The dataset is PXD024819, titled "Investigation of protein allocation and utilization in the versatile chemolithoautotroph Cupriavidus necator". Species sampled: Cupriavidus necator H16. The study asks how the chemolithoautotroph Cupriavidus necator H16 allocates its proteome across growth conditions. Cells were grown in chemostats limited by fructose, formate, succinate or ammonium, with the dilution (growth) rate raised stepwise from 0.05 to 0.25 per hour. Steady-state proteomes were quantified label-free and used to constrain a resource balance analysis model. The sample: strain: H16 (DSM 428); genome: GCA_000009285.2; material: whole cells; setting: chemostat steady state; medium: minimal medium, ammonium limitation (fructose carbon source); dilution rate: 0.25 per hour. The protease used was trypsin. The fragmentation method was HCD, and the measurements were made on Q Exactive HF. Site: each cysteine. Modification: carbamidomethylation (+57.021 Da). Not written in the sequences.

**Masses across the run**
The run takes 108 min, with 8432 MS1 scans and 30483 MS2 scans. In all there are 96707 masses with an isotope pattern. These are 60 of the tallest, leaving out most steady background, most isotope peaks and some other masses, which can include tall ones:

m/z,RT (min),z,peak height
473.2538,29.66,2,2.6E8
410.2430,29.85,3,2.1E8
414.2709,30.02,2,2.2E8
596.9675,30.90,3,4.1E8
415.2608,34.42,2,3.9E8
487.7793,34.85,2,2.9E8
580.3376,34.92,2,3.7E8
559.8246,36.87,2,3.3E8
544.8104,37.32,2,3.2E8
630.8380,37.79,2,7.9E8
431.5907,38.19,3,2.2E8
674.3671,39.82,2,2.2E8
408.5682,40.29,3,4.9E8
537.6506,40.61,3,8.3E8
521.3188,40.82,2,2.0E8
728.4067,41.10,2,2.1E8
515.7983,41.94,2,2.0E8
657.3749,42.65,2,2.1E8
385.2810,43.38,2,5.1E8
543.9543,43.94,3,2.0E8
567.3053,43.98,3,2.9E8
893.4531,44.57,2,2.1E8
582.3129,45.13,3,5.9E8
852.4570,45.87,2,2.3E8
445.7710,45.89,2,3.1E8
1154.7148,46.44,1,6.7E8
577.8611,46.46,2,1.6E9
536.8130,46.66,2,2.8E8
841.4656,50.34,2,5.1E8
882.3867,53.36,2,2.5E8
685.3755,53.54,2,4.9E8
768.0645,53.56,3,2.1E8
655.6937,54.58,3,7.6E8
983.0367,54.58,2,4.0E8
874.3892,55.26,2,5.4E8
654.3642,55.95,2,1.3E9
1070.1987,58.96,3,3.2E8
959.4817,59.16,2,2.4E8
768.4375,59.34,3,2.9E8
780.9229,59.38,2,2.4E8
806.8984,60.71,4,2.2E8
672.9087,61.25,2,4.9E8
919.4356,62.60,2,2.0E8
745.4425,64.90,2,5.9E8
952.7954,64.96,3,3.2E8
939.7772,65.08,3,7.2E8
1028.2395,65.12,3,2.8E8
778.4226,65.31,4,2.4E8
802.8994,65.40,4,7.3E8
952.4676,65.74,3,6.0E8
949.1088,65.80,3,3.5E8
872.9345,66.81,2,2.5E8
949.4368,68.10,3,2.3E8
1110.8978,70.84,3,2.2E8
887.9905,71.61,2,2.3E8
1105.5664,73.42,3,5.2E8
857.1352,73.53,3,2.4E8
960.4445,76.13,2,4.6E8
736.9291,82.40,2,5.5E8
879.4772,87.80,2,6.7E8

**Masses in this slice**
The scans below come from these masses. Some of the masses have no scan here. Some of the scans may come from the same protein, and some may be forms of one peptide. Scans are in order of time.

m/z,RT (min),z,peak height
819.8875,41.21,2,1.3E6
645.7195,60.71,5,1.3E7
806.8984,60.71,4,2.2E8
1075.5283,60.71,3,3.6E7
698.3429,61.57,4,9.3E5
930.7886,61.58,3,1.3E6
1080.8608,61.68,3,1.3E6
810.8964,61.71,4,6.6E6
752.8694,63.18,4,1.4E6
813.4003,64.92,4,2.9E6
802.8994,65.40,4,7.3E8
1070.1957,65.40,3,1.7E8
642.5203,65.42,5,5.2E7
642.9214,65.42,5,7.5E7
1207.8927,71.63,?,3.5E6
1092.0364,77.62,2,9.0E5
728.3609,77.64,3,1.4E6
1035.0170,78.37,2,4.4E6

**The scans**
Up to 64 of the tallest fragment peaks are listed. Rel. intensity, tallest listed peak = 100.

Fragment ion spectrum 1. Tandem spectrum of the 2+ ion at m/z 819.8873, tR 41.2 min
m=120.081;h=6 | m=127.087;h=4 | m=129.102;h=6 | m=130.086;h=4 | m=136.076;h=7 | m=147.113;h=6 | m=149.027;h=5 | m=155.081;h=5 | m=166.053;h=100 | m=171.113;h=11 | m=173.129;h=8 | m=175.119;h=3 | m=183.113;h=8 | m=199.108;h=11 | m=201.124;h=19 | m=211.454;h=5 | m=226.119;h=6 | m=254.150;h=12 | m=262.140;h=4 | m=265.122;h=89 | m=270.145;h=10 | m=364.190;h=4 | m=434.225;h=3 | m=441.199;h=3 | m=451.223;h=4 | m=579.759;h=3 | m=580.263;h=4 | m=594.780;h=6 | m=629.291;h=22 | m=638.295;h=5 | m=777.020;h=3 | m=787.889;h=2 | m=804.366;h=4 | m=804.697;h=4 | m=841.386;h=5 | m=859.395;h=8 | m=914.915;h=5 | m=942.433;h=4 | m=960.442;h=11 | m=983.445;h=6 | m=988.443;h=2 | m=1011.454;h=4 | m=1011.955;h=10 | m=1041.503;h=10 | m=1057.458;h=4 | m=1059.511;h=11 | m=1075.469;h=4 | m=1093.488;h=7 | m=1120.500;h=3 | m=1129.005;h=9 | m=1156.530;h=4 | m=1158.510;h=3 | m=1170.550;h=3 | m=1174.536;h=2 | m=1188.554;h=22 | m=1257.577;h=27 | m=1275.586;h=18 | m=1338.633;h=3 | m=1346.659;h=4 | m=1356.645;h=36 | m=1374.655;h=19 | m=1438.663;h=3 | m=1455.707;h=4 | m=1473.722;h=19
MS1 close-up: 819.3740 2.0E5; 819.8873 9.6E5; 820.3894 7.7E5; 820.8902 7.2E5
Assignments: 120.081 -> imm. F | 166.053 -> y1 | 173.129 -> a2 | 183.113 -> b2-H2O | 201.124 -> b2 | 254.150 -> b3-H2O | 265.122 -> y2 | 364.190 -> y3 | 451.223 -> y4 | 580.263 -> y5 | 594.780 -> b11++ | 629.291 -> b12-H2O++ | 638.295 -> b12++ | 787.889 -> parent-CH4SO++ | 841.386 -> b8-H2O | 859.395 -> b8 | 942.433 -> b9-H2O | 960.442 -> b9 | 1041.503 -> b10-H2O | 1059.511 -> b10 | 1170.550 -> b11-H2O | 1188.554 -> b11 | 1257.577 -> b12-H2O | 1275.586 -> b12 | 1346.659 -> a13 | 1356.645 -> b13-H2O | 1374.655 -> b13 | 1438.663 -> y13 | 1455.707 -> b14-H2O | 1473.722 -> b14
Candidates:
- VTAFDSTHTVESVVM[+15.9949] [0.99]
From: Ribulose bisphosphate carboxylase small subunit, plasmid (cbbS, Q59102)

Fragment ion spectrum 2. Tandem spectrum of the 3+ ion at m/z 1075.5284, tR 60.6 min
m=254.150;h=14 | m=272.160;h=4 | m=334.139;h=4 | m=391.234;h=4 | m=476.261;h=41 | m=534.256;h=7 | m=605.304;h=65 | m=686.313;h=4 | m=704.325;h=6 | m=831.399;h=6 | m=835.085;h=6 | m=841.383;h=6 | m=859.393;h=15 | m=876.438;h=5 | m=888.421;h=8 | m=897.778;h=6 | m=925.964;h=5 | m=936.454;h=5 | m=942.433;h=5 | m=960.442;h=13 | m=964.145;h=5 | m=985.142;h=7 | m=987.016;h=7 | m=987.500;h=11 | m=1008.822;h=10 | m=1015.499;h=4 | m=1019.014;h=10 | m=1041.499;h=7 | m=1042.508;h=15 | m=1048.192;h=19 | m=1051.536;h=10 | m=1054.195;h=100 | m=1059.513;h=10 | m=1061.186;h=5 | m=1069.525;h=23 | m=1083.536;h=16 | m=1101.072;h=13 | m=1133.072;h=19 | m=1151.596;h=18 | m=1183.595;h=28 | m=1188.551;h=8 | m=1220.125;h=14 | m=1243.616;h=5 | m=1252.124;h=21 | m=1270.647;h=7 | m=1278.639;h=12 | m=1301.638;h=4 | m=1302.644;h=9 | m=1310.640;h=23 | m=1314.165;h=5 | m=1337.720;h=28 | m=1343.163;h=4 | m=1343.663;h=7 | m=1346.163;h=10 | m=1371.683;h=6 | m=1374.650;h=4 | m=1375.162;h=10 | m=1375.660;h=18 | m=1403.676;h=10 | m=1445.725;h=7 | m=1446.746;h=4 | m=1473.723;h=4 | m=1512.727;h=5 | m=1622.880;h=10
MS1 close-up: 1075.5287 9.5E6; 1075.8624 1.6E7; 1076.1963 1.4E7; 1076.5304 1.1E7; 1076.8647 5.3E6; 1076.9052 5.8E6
Compared with scan 1, the neutral mass is about 1585.80 Da heavier. The peaks in common include scan 1's b8, b9, b10, b11, b13 and b14.
Assignments: 254.150 -> b3-H2O | 272.160 -> b3 | 334.139 -> int(AFD) | 476.261 -> y4 | 534.256 -> b5 | 605.304 -> y5 | 704.325 -> b7-H2O | 831.399 -> a8 | 841.383 -> b8-H2O | 859.393 -> b8 | 876.438 -> y15++ | 888.421 -> y8 | 925.964 -> y16++ | 942.433 -> b9-H2O | 960.442 -> b9 | 985.142 -> y26+++ | 987.016 -> y18-CH4SO++ | 1008.822 -> y27+++ | 1019.014 -> y18++ | 1041.499 -> b10-H2O | 1042.508 -> y28+++ | 1051.536 -> y19-CH4SO++ | 1054.195 -> parent-CH4SO+++ | 1059.513 -> b10 | 1069.525 -> parent-H2O+++ | 1083.536 -> y19++ | 1101.072 -> y20-CH4SO++ | 1133.072 -> y20++ | 1151.596 -> y21-CH4SO++ | 1183.595 -> y21++ | 1188.551 -> b11 | 1220.125 -> y22-CH4SO++ | 1243.616 -> y22-NH3++ | 1252.124 -> y22++ | 1270.647 -> y23-CH4SO++ | 1301.638 -> b24-H2O++ | 1302.644 -> y23++ | 1310.640 -> b24++ | 1314.165 -> y24-CH4SO++ | 1346.163 -> y24++ | 1371.683 -> y25-CH4SO++ | 1374.650 -> b13 | 1375.162 -> b25++ | 1375.660 -> b25++ 13C | 1403.676 -> y25++ | 1445.725 -> a14 | 1473.723 -> b14 | 1512.727 -> y27++
Candidates:
- VTAFDSTHTVESVVM[+15.9949]SFIVNRPADEPGFR [0.99]
From: Ribulose bisphosphate carboxylase small subunit, plasmid (cbbS, Q59102)

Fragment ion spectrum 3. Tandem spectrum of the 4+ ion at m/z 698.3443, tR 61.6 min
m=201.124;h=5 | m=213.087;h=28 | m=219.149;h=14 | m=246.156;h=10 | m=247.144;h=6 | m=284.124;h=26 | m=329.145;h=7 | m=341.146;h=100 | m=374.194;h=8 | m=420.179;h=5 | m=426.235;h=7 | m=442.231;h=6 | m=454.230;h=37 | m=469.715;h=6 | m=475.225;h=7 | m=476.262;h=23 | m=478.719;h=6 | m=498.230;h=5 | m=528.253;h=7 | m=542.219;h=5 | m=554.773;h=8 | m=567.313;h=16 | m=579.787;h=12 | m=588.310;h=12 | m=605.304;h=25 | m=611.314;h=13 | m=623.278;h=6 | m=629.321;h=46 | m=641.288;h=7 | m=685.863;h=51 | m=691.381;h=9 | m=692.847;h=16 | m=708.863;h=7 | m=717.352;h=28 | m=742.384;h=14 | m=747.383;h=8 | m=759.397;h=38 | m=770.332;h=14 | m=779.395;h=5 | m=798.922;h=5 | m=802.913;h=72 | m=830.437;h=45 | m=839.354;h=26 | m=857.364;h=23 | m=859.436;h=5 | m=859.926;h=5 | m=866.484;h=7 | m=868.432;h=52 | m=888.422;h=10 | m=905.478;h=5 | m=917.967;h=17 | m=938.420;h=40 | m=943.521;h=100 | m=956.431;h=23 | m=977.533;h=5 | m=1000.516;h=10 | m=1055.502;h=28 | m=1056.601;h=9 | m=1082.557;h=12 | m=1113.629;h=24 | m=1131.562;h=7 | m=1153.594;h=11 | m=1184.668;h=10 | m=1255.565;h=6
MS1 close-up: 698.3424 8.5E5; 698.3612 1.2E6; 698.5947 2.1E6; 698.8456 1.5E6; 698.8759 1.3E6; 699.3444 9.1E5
Against scan 2, the neutral mass is about 434.22 Da lighter. The peaks in common include scan 2's y4, y5 and y8.
Assignments: 201.124 -> int(TV) | 284.124 -> int(PAD) | 420.179 -> b8-H2O++ | 469.715 -> b9-H2O++ | 476.262 -> y4 | 478.719 -> b9++ | 528.253 -> b10++ | 542.219 -> b5 | 579.787 -> y10++ | 605.304 -> y5 | 623.278 -> b6-H2O | 629.321 -> y11++ | 641.288 -> b6 | 685.863 -> y12++ | 759.397 -> y13++ | 770.332 -> b7 | 802.913 -> y14++ | 839.354 -> b8-H2O | 857.364 -> b8 | 859.436 -> y15-H2O++ | 859.926 -> y15-NH3++ | 868.432 -> y15++ | 888.422 -> y8 | 917.967 -> y16++ | 938.420 -> b9-H2O | 956.431 -> b9 | 1055.502 -> b10 | 1255.565 -> b12-H2O
Candidates:
- DSTHTVESVVMSFIVNRPADEPGFR [0.99]
From: Ribulose bisphosphate carboxylase small subunit, plasmid (cbbS, Q59102)

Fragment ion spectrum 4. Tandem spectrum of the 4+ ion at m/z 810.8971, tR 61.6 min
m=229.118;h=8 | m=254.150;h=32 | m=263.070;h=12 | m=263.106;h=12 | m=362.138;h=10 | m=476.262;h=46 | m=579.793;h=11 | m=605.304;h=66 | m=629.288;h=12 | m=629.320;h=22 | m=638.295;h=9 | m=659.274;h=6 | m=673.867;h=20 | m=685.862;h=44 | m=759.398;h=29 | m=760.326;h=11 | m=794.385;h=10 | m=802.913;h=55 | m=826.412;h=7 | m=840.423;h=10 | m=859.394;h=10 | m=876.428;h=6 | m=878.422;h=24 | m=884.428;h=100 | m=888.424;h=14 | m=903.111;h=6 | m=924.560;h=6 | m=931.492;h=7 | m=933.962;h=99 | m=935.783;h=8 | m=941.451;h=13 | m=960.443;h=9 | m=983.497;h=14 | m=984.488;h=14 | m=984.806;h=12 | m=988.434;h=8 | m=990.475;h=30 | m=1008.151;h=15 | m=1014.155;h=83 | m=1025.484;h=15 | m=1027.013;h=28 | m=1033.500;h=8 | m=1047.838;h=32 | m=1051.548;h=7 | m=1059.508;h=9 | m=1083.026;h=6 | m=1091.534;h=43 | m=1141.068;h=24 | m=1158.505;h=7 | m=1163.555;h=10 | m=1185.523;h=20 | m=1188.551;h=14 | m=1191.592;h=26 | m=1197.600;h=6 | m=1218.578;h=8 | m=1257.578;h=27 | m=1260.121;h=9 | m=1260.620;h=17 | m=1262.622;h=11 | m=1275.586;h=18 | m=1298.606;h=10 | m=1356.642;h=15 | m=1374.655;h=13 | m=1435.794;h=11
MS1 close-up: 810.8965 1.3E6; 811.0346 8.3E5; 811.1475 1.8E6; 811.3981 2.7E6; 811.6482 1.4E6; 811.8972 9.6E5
Against scan 2, this peptide measures about 16.00 Da heavier. Recurring here: that scan's b8, b9, b10, b11, b13, y4, y5 and y8. Shifted by that mass, divided by the ion's charge: scan 2's y15++ to 884.428, y16++ to 933.962, y18++ to 1027.013, y19++ to 1091.534, y20++ to 1141.068.
Assignments: 229.118 -> int(VE) | 254.150 -> b3-H2O | 263.106 -> int(VM[+31.9898]) | 476.262 -> y4 | 605.304 -> y5 | 629.288 -> b12-H2O++ | 629.320 -> y11++ | 638.295 -> b12++ | 685.862 -> y12++ | 759.398 -> y13++ | 802.913 -> y14++ | 840.423 -> y22+++ | 859.394 -> b8 | 884.428 -> y15++ | 888.424 -> y8 | 903.111 -> y24+++ | 933.962 -> y16++ | 941.451 -> y25+++ | 960.443 -> b9 | 983.497 -> y17++ | 990.475 -> y26+++ | 1014.155 -> y27+++ | 1027.013 -> y18++ | 1047.838 -> y28+++ | 1059.508 -> b10 | 1083.026 -> y19-NH3++ | 1091.534 -> y19++ | 1141.068 -> y20++ | 1188.551 -> b11 | 1191.592 -> y21++ | 1257.578 -> b12-H2O | 1260.121 -> y22++ | 1260.620 -> y22++ 13C | 1275.586 -> b12 | 1356.642 -> b13-H2O | 1374.655 -> b13
Candidates:
- VTAFDSTHTVESVVM[+31.9898]SFIVNRPADEPGFR [0.90]
From: Ribulose bisphosphate carboxylase small subunit, plasmid (cbbS, Q59102)

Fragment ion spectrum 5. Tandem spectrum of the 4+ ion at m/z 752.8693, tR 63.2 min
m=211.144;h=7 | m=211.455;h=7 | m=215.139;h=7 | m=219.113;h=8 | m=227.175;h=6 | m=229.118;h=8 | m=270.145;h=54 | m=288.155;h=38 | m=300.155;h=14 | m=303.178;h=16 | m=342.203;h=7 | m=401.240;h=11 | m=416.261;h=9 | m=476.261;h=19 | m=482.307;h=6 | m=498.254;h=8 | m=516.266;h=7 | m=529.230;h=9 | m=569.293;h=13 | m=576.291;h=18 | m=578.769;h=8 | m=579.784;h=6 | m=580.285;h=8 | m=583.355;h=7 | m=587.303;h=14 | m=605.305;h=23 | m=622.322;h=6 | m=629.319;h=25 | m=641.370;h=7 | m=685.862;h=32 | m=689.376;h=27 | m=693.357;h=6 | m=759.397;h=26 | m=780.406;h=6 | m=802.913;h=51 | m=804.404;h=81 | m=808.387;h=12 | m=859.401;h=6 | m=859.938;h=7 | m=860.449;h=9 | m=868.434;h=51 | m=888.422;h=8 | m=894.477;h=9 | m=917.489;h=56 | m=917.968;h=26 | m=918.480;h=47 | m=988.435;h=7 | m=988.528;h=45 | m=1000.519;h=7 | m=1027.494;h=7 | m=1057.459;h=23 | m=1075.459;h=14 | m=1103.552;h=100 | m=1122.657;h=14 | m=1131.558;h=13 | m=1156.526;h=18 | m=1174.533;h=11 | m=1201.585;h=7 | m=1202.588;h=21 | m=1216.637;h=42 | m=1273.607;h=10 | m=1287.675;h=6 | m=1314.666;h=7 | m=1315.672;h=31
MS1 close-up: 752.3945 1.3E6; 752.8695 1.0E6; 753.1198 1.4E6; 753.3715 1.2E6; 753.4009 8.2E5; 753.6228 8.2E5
Compared with scan 3, the neutral mass is about 218.10 Da heavier. The peaks in common include scan 3's y8, y10++, y11++, y12++, y13++, y14++, y15++ and y16++. Shifted by that mass: scan 3's b6 to 859.401 (b8 here), b7 to 988.435 (b9 here), b8 to 1075.459 (b10 here), b9 to 1174.533 (b11 here), b10 to 1273.607 (b12 here).
Assignments: 219.113 -> b2 | 476.261 -> y4 | 529.230 -> b10-H2O++ | 578.769 -> b11-H2O++ | 579.784 -> y10++ | 580.285 -> y10++ 13C | 605.305 -> y5 | 629.319 -> y11++ | 685.862 -> y12++ | 759.397 -> y13++ | 802.913 -> y14++ | 859.401 -> b8 | 868.434 -> y15++ | 888.422 -> y8 | 917.968 -> y16++ | 988.435 -> b9 | 1027.494 -> y9-NH3 | 1057.459 -> b10-H2O | 1075.459 -> b10 | 1156.526 -> b11-H2O | 1174.533 -> b11 | 1202.588 -> b22++ | 1273.607 -> b12
Candidates:
- AFDSTHTVESVVMSFIVNRPADEPGFR [0.99]
From: Ribulose bisphosphate carboxylase small subunit, plasmid (cbbS, Q59102)

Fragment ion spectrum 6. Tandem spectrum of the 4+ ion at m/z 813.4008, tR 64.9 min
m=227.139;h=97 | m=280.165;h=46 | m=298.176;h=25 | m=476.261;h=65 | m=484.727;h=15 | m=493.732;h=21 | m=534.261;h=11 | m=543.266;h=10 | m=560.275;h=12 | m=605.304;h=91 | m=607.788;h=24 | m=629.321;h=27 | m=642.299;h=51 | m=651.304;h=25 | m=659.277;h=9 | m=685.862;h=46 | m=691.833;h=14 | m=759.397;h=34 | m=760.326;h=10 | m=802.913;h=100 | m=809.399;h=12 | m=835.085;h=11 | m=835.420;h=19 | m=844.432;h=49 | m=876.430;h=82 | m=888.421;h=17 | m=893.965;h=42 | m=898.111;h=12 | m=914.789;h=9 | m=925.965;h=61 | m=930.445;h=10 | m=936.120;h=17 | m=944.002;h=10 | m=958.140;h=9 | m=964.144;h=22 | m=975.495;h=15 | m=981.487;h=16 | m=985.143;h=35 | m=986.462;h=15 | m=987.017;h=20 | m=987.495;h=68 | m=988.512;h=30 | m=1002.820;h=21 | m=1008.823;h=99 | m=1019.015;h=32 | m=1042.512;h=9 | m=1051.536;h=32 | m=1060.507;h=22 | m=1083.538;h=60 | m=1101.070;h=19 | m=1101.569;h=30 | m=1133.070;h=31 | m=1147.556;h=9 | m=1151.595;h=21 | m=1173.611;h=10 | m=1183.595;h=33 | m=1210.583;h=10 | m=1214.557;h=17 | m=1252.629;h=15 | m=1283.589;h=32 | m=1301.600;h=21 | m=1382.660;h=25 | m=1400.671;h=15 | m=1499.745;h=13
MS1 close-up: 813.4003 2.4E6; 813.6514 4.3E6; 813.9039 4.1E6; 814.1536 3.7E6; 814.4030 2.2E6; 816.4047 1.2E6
Relative to scan 2, this peptide measures about 26.01 Da heavier. Recurring here: that scan's y16++, y18++, y19++, y20++, y21++, y26+++, y27+++ and y28+++. Moved by the same mass: scan 2's b3 to 298.176, b5 to 560.275, b9 to 986.462, b13 to 1400.671, b14 to 1499.745.
Assignments: 227.139 -> b2 | 280.165 -> b3-H2O | 298.176 -> b3 | 476.261 -> y4 | 484.727 -> b9-H2O++ | 493.732 -> b9++ | 534.261 -> b10-H2O++ | 543.266 -> b10++ | 560.275 -> b5 | 605.304 -> y5 | 607.788 -> b11++ | 629.321 -> y11++ | 642.299 -> b12-H2O++ | 651.304 -> b12++ | 685.862 -> y12++ | 691.833 -> b13-H2O++ | 759.397 -> y13++ | 802.913 -> y14++ | 835.085 -> y22+++ | 835.420 -> y22+++ 13C | 844.432 -> b23+++ | 876.430 -> y15++ | 888.421 -> y8 | 893.965 -> y16-CH4SO++ | 925.965 -> y16++ | 936.120 -> y25+++ | 958.140 -> b26+++ | 975.495 -> y17++ | 985.143 -> y26+++ | 986.462 -> b9 | 987.017 -> y18-CH4SO++ | 1008.823 -> y27+++ | 1019.015 -> y18++ | 1042.512 -> y28+++ | 1051.536 -> y19-CH4SO++ | 1083.538 -> y19++ | 1101.070 -> y20-CH4SO++ | 1101.569 -> y20-CH4SO++ 13C | 1133.070 -> y20++ | 1151.595 -> y21-CH4SO++ | 1183.595 -> y21++ | 1283.589 -> b12-H2O | 1301.600 -> b12 | 1382.660 -> b13-H2O | 1400.671 -> b13 | 1499.745 -> b14
Candidates:
- [+26.0157]-VTAFDSTHTVESVVM[+15.9949]SFIVNRPADEPGFR [0.75]
- anything else [0.25]
From: Ribulose bisphosphate carboxylase small subunit, plasmid (cbbS, Q59102), if the peptide is right

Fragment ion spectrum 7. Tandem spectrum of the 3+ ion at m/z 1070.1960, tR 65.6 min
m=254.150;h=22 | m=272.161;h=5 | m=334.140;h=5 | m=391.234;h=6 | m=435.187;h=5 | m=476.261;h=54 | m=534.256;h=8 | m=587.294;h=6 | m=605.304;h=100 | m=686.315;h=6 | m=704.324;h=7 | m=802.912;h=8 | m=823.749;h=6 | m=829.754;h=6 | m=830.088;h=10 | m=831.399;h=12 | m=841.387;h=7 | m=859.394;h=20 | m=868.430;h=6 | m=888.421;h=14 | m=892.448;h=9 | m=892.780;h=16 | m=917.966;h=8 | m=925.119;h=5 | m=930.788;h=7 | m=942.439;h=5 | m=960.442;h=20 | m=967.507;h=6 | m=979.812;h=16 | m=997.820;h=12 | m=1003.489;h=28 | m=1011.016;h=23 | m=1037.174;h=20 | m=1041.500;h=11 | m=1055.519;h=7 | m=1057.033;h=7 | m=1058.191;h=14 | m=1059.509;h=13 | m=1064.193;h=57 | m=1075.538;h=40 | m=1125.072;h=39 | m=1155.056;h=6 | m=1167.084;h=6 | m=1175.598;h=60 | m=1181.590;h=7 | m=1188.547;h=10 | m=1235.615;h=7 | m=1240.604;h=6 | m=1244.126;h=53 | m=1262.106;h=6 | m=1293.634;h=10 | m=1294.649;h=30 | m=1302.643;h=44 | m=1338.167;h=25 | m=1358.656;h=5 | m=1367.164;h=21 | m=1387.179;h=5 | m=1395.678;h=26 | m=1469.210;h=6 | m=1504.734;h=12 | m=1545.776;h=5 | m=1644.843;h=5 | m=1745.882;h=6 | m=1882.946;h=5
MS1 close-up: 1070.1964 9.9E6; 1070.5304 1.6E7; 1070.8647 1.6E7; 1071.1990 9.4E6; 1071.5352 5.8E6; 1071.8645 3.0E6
Relative to scan 2, the neutral mass is about 16.00 Da lighter. The peaks in common include that scan's b5, b8, b9, b10, b11, y4, y5 and y8. Moved by the same mass, divided by the ion's charge: scan 2's b24++ to 1302.643, b25++ to 1367.164, y15++ to 868.430, y16++ to 917.966, y18++ to 1011.016.
Assignments: 254.150 -> b3-H2O | 272.161 -> b3 | 334.140 -> int(AFD) | 435.187 -> int(TAFD) | 476.261 -> y4 | 534.256 -> b5 | 587.294 -> y5-H2O | 605.304 -> y5 | 704.324 -> b7-H2O | 802.912 -> y14++ | 831.399 -> a8 | 841.387 -> b8-H2O | 859.394 -> b8 | 868.430 -> y15++ | 888.421 -> y8 | 917.966 -> y16++ | 942.439 -> b9-H2O | 960.442 -> b9 | 967.507 -> y17++ | 979.812 -> y26+++ | 1003.489 -> y27+++ | 1011.016 -> y18++ | 1037.174 -> y28+++ | 1041.500 -> b10-H2O | 1059.509 -> b10 | 1064.193 -> parent-H2O+++ | 1075.538 -> y19++ | 1125.072 -> y20++ | 1167.084 -> y21-NH3++ | 1175.598 -> y21++ | 1188.547 -> b11 | 1235.615 -> y22-NH3++ | 1240.604 -> y11-NH3 | 1244.126 -> y22++ | 1293.634 -> b24-H2O++ | 1294.649 -> y23++ | 1302.643 -> b24++ | 1338.167 -> y24++ | 1358.656 -> b25-NH3++ | 1367.164 -> b25++ | 1395.678 -> y25++ | 1469.210 -> y26++ | 1504.734 -> y27++
Candidates:
- VTAFDSTHTVESVVMSFIVNRPADEPGFR [0.99]
From: Ribulose bisphosphate carboxylase small subunit, plasmid (cbbS, Q59102)

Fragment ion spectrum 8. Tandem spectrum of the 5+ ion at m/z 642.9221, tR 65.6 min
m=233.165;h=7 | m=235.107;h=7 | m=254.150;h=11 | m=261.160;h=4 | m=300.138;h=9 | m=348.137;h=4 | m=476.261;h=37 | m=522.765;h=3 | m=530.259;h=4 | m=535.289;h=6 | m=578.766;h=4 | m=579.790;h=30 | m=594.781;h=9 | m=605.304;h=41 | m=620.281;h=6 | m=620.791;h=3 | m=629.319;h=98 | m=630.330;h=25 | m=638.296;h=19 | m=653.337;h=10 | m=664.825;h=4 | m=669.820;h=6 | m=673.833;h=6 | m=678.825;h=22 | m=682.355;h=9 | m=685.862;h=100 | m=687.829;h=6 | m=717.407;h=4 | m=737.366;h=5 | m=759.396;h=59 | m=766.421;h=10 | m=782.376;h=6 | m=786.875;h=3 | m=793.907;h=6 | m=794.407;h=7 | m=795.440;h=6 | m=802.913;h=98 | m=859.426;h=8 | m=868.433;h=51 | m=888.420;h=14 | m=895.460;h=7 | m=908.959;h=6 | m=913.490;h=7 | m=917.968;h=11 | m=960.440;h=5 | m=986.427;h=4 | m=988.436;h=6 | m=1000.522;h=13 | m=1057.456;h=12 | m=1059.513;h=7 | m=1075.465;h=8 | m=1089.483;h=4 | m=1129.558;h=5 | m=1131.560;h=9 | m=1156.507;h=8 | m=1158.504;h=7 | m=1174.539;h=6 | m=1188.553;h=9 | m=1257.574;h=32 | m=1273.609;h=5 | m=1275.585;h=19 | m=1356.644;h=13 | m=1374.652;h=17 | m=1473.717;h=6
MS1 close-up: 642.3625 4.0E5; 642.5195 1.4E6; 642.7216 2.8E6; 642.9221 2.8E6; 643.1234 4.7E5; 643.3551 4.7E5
Assignments: 233.165 -> int(FI-CO) | 235.107 -> int(SF) | 254.150 -> b3-H2O | 261.160 -> int(FI) | 476.261 -> y4 | 522.765 -> y9++ | 530.259 -> b10++ | 579.790 -> y10++ | 594.781 -> b11++ | 605.304 -> y5 | 629.319 -> y11++ | 638.296 -> b12++ | 678.825 -> b13-H2O++ | 685.862 -> y12++ | 687.829 -> b13++ | 737.366 -> b14++ | 759.396 -> y13++ | 793.907 -> y14-H2O++ | 794.407 -> y14-H2O++ 13C | 802.913 -> y14++ | 859.426 -> y15-H2O++ | 868.433 -> y15++ | 888.420 -> y8 | 908.959 -> y16-H2O++ | 917.968 -> y16++ | 960.440 -> b9 | 1059.513 -> b10 | 1188.553 -> b11 | 1257.574 -> b12-H2O | 1275.585 -> b12 | 1356.644 -> b13-H2O | 1374.652 -> b13 | 1473.717 -> b14
Candidates:
- VTAFDSTHTVESVVMSFIVNRPADEPGFR as its M+2 isotope [0.99]
From: Ribulose bisphosphate carboxylase small subunit, plasmid (cbbS, Q59102)

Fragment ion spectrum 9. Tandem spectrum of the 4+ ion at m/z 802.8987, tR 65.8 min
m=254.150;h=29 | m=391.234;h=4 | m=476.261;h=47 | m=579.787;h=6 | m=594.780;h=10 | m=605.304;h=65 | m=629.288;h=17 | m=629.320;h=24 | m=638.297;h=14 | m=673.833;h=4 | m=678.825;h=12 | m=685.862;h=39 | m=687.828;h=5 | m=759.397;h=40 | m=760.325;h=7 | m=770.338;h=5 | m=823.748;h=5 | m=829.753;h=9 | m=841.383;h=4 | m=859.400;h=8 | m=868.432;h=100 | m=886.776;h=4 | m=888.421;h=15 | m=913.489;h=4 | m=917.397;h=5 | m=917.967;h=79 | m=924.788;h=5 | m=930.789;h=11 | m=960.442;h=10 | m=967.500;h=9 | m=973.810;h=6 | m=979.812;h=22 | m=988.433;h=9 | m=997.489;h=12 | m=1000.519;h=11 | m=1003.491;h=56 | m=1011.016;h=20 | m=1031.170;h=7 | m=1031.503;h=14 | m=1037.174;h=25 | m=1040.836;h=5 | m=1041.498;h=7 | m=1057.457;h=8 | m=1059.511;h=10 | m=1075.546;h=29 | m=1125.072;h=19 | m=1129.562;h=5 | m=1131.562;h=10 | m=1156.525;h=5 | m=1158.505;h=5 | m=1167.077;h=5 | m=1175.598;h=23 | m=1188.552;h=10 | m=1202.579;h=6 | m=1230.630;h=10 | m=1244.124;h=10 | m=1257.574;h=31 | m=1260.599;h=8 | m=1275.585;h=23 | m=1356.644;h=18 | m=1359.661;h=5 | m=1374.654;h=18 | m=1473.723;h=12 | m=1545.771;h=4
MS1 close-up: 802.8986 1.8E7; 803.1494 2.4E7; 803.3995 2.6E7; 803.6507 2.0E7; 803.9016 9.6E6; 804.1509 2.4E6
The same neutral mass as scan 7, at another charge and at about the same time. Shared peaks include scan 7's y18++, y19++, y20++, y21++, y22++, y26+++, y27+++ and y28+++.
Assignments: 254.150 -> b3-H2O | 476.261 -> y4 | 579.787 -> y10++ | 594.780 -> b11++ | 605.304 -> y5 | 629.288 -> b12-H2O++ | 629.320 -> y11++ | 638.297 -> b12++ | 678.825 -> b13-H2O++ | 685.862 -> y12++ | 687.828 -> b13++ | 759.397 -> y13++ | 829.753 -> y22+++ | 841.383 -> b8-H2O | 859.400 -> b8 | 868.432 -> y15++ | 888.421 -> y8 | 917.967 -> y16++ | 930.789 -> y25+++ | 960.442 -> b9 | 967.500 -> y17++ | 979.812 -> y26+++ | 1003.491 -> y27+++ | 1011.016 -> y18++ | 1037.174 -> y28+++ | 1041.498 -> b10-H2O | 1059.511 -> b10 | 1075.546 -> y19++ | 1125.072 -> y20++ | 1167.077 -> y21-NH3++ | 1175.598 -> y21++ | 1188.552 -> b11 | 1244.124 -> y22++ | 1257.574 -> b12-H2O | 1275.585 -> b12 | 1356.644 -> b13-H2O | 1374.654 -> b13 | 1473.723 -> b14
Candidates:
- VTAFDSTHTVESVVMSFIVNRPADEPGFR [0.99]
From: Ribulose bisphosphate carboxylase small subunit, plasmid (cbbS, Q59102)

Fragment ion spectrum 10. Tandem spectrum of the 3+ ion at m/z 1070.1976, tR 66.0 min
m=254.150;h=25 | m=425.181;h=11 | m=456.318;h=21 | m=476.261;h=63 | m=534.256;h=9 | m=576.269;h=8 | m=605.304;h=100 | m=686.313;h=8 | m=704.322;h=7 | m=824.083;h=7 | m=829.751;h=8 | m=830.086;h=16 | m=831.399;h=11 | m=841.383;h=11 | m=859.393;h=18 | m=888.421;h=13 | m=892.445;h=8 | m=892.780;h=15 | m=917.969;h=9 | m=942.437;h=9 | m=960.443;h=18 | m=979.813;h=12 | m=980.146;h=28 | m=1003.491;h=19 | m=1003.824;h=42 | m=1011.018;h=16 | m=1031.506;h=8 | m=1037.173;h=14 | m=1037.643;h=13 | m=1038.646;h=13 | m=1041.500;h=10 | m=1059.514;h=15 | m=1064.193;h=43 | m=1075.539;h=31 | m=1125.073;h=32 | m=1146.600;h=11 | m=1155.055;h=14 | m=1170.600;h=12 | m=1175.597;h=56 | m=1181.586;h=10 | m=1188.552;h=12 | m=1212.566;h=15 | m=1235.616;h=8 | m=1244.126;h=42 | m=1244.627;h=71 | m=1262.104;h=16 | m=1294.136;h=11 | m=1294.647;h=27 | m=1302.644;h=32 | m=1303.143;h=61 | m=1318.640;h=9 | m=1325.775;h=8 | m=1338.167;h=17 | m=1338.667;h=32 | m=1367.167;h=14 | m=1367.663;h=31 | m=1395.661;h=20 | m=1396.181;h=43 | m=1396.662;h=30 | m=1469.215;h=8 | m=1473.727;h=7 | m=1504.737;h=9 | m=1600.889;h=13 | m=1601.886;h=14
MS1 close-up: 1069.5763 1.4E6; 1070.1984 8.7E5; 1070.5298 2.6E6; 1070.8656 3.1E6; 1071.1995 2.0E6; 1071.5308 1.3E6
Same precursor as scan 7 and at about the same time. The peaks in common include that scan's y22++, y23++, y24++, y26++, y26+++, y27++, y27+++ and y28+++.
Assignments: 254.150 -> b3-H2O | 476.261 -> y4 | 534.256 -> b5 | 605.304 -> y5 | 704.322 -> b7-H2O | 831.399 -> a8 | 841.383 -> b8-H2O | 859.393 -> b8 | 888.421 -> y8 | 917.969 -> y16++ | 942.437 -> b9-H2O | 960.443 -> b9 | 979.813 -> y26+++ | 980.146 -> y26+++ 13C | 1003.491 -> y27+++ | 1003.824 -> y27+++ 13C | 1011.018 -> y18++ | 1037.173 -> y28+++ | 1041.500 -> b10-H2O | 1059.514 -> b10 | 1064.193 -> parent-H2O+++ | 1075.539 -> y19++ | 1125.073 -> y20++ | 1175.597 -> y21++ | 1188.552 -> b11 | 1235.616 -> y22-NH3++ | 1244.126 -> y22++ | 1244.627 -> y22++ 13C | 1294.136 -> b24-NH3++ | 1294.647 -> y23++ | 1302.644 -> b24++ | 1303.143 -> b24++ 13C | 1338.167 -> y24++ | 1338.667 -> y24++ 13C | 1367.167 -> b25++ | 1367.663 -> b25++ 13C | 1469.215 -> y26++ | 1473.727 -> b14 | 1504.737 -> y27++
Candidates:
- VTAFDSTHTVESVVMSFIVNRPADEPGFR [0.99]
From: Ribulose bisphosphate carboxylase small subunit, plasmid (cbbS, Q59102)

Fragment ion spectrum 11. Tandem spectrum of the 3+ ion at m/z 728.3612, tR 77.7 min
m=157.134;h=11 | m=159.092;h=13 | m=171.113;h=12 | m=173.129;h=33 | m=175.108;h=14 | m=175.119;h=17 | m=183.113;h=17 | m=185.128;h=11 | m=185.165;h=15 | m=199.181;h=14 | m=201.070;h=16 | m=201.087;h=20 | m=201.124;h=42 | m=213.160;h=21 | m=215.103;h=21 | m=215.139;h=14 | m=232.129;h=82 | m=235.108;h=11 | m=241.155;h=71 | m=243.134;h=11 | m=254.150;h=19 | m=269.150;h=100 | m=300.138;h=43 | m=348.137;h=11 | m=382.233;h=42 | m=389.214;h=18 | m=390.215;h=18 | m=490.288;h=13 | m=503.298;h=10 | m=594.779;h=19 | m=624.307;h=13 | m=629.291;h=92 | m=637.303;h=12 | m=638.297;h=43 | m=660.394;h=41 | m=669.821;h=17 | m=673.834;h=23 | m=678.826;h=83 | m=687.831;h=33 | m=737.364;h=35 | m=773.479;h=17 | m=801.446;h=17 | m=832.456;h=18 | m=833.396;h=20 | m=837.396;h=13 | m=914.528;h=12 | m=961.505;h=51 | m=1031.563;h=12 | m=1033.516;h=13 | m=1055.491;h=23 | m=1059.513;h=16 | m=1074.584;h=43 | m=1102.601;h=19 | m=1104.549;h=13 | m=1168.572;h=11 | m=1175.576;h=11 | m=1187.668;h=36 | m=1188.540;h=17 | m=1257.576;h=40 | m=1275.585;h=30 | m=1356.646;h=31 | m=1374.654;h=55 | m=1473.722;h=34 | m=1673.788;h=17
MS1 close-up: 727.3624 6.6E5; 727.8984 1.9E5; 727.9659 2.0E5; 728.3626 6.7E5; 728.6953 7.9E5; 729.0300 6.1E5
Compared with scan 9, this peptide measures about 1025.50 Da lighter. Shared peaks include scan 9's b10, b11++, b12, b12++, b13, b13++ and b14.
Assignments: 173.129 -> a2 | 183.113 -> b2-H2O | 185.165 -> int(IV-CO) | 201.124 -> b2 | 213.160 -> int(IV) | 215.103 -> y2-NH3 | 232.129 -> y2 | 235.108 -> int(SF) | 254.150 -> b3-H2O | 594.779 -> b11++ | 629.291 -> b12-H2O++ | 638.297 -> b12++ | 678.826 -> b13-H2O++ | 687.831 -> b13++ | 737.364 -> b14++ | 837.396 -> b16-H2O++ | 1059.513 -> b10 | 1257.576 -> b12-H2O | 1275.585 -> b12 | 1356.646 -> b13-H2O | 1374.654 -> b13 | 1473.722 -> b14 | 1673.788 -> b16-H2O
Candidates:
- VTAFDSTHTVESVVMSFIVN [0.90]
From: Ribulose bisphosphate carboxylase small subunit, plasmid (cbbS, Q59102)

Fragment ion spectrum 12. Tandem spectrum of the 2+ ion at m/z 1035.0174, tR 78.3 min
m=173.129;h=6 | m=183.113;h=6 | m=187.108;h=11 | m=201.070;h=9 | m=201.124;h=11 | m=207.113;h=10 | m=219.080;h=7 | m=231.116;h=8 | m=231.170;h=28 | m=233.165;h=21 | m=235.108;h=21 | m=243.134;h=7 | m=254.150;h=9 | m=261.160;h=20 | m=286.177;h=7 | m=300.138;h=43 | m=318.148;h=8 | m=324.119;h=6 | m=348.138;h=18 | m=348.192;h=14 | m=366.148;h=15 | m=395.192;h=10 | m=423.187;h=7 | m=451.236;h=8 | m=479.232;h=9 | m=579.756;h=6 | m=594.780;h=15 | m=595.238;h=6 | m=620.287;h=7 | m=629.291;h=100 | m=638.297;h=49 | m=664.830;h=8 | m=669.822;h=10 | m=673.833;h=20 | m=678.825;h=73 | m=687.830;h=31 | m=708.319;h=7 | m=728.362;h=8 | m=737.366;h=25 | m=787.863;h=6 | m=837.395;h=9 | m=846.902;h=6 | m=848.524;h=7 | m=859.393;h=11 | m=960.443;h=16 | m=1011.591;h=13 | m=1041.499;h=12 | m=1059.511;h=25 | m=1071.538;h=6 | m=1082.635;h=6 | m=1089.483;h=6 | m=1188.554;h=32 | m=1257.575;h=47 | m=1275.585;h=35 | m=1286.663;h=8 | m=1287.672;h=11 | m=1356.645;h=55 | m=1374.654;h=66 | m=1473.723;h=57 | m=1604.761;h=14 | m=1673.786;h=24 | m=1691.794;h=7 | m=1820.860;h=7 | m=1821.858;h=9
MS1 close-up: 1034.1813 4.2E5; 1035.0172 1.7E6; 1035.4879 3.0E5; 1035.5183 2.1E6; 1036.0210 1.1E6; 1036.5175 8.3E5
Relative to scan 11, this peptide measures about 114.04 Da lighter. Shared peaks include scan 11's b10, b11++, b12, b12++, b13, b13++, b14 and b14++.
Assignments: 173.129 -> a2 | 183.113 -> b2-H2O | 187.108 -> int(SV) | 201.070 -> int(MS-H2O) | 201.124 -> b2 | 207.113 -> int(SF-CO) | 219.080 -> int(MS) | 231.116 -> int(VM) | 231.170 -> y2 | 233.165 -> int(FI-CO) | 235.108 -> int(SF) | 254.150 -> b3-H2O | 261.160 -> int(FI) | 286.177 -> int(SVV) | 300.138 -> int(VMS-H2O) | 318.148 -> int(VMS) | 348.138 -> int(MSF-H2O) | 348.192 -> int(SFI) | 366.148 -> int(MSF) | 479.232 -> int(MSFI) | 594.780 -> b11++ | 629.291 -> b12-H2O++ | 638.297 -> b12++ | 678.825 -> b13-H2O++ | 687.830 -> b13++ | 728.362 -> b14-H2O++ | 737.366 -> b14++ | 837.395 -> b16-H2O++ | 859.393 -> b8 | 960.443 -> b9 | 1041.499 -> b10-H2O | 1059.511 -> b10 | 1188.554 -> b11 | 1257.575 -> b12-H2O | 1275.585 -> b12 | 1356.645 -> b13-H2O | 1374.654 -> b13 | 1473.723 -> b14 | 1604.761 -> b15 | 1673.786 -> b16-H2O | 1691.794 -> b16 | 1820.860 -> b17-H2O | 1821.858 -> b17-H2O 13C
Candidates:
- VTAFDSTHTVESVVMSFIV [0.99]
From: Ribulose bisphosphate carboxylase small subunit, plasmid (cbbS, Q59102)

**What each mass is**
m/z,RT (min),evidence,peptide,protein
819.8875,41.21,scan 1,VTAFDSTHTVESVVM[+15.9949],cbbS
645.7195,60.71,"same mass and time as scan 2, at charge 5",VTAFDSTHTVESVVM[+15.9949]SFIVNRPADEPGFR,cbbS
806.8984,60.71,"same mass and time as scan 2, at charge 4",VTAFDSTHTVESVVM[+15.9949]SFIVNRPADEPGFR,cbbS
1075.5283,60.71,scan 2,VTAFDSTHTVESVVM[+15.9949]SFIVNRPADEPGFR,cbbS
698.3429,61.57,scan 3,DSTHTVESVVMSFIVNRPADEPGFR,cbbS
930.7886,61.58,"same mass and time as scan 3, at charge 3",DSTHTVESVVMSFIVNRPADEPGFR,cbbS
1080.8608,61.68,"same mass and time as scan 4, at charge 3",VTAFDSTHTVESVVM[+31.9898]SFIVNRPADEPGFR,cbbS
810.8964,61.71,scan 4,VTAFDSTHTVESVVM[+31.9898]SFIVNRPADEPGFR,cbbS
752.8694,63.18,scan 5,AFDSTHTVESVVMSFIVNRPADEPGFR,cbbS
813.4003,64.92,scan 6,[+26.0157]-VTAFDSTHTVESVVM[+15.9949]SFIVNRPADEPGFR (uncertain),"cbbS, if the peptide is right"
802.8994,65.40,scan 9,VTAFDSTHTVESVVMSFIVNRPADEPGFR,cbbS
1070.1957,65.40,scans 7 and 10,VTAFDSTHTVESVVMSFIVNRPADEPGFR,cbbS
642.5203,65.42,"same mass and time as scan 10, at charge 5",VTAFDSTHTVESVVMSFIVNRPADEPGFR,cbbS
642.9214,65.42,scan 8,VTAFDSTHTVESVVMSFIVNRPADEPGFR as its M+2 isotope,cbbS
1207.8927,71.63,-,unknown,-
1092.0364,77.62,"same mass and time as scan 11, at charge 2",VTAFDSTHTVESVVMSFIVN,cbbS
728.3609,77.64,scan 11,VTAFDSTHTVESVVMSFIVN,cbbS
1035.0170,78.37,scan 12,VTAFDSTHTVESVVMSFIV,cbbS

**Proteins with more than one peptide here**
- Scans 1, 2, 3, 4, 5, 7, 8, 9, 10, 11 and 12: 6 peptides of Ribulose bisphosphate carboxylase small subunit, plasmid (cbbS, Q59102). These scans cover residues 82-110 of its 139 residues. Scan 6 may belong here too.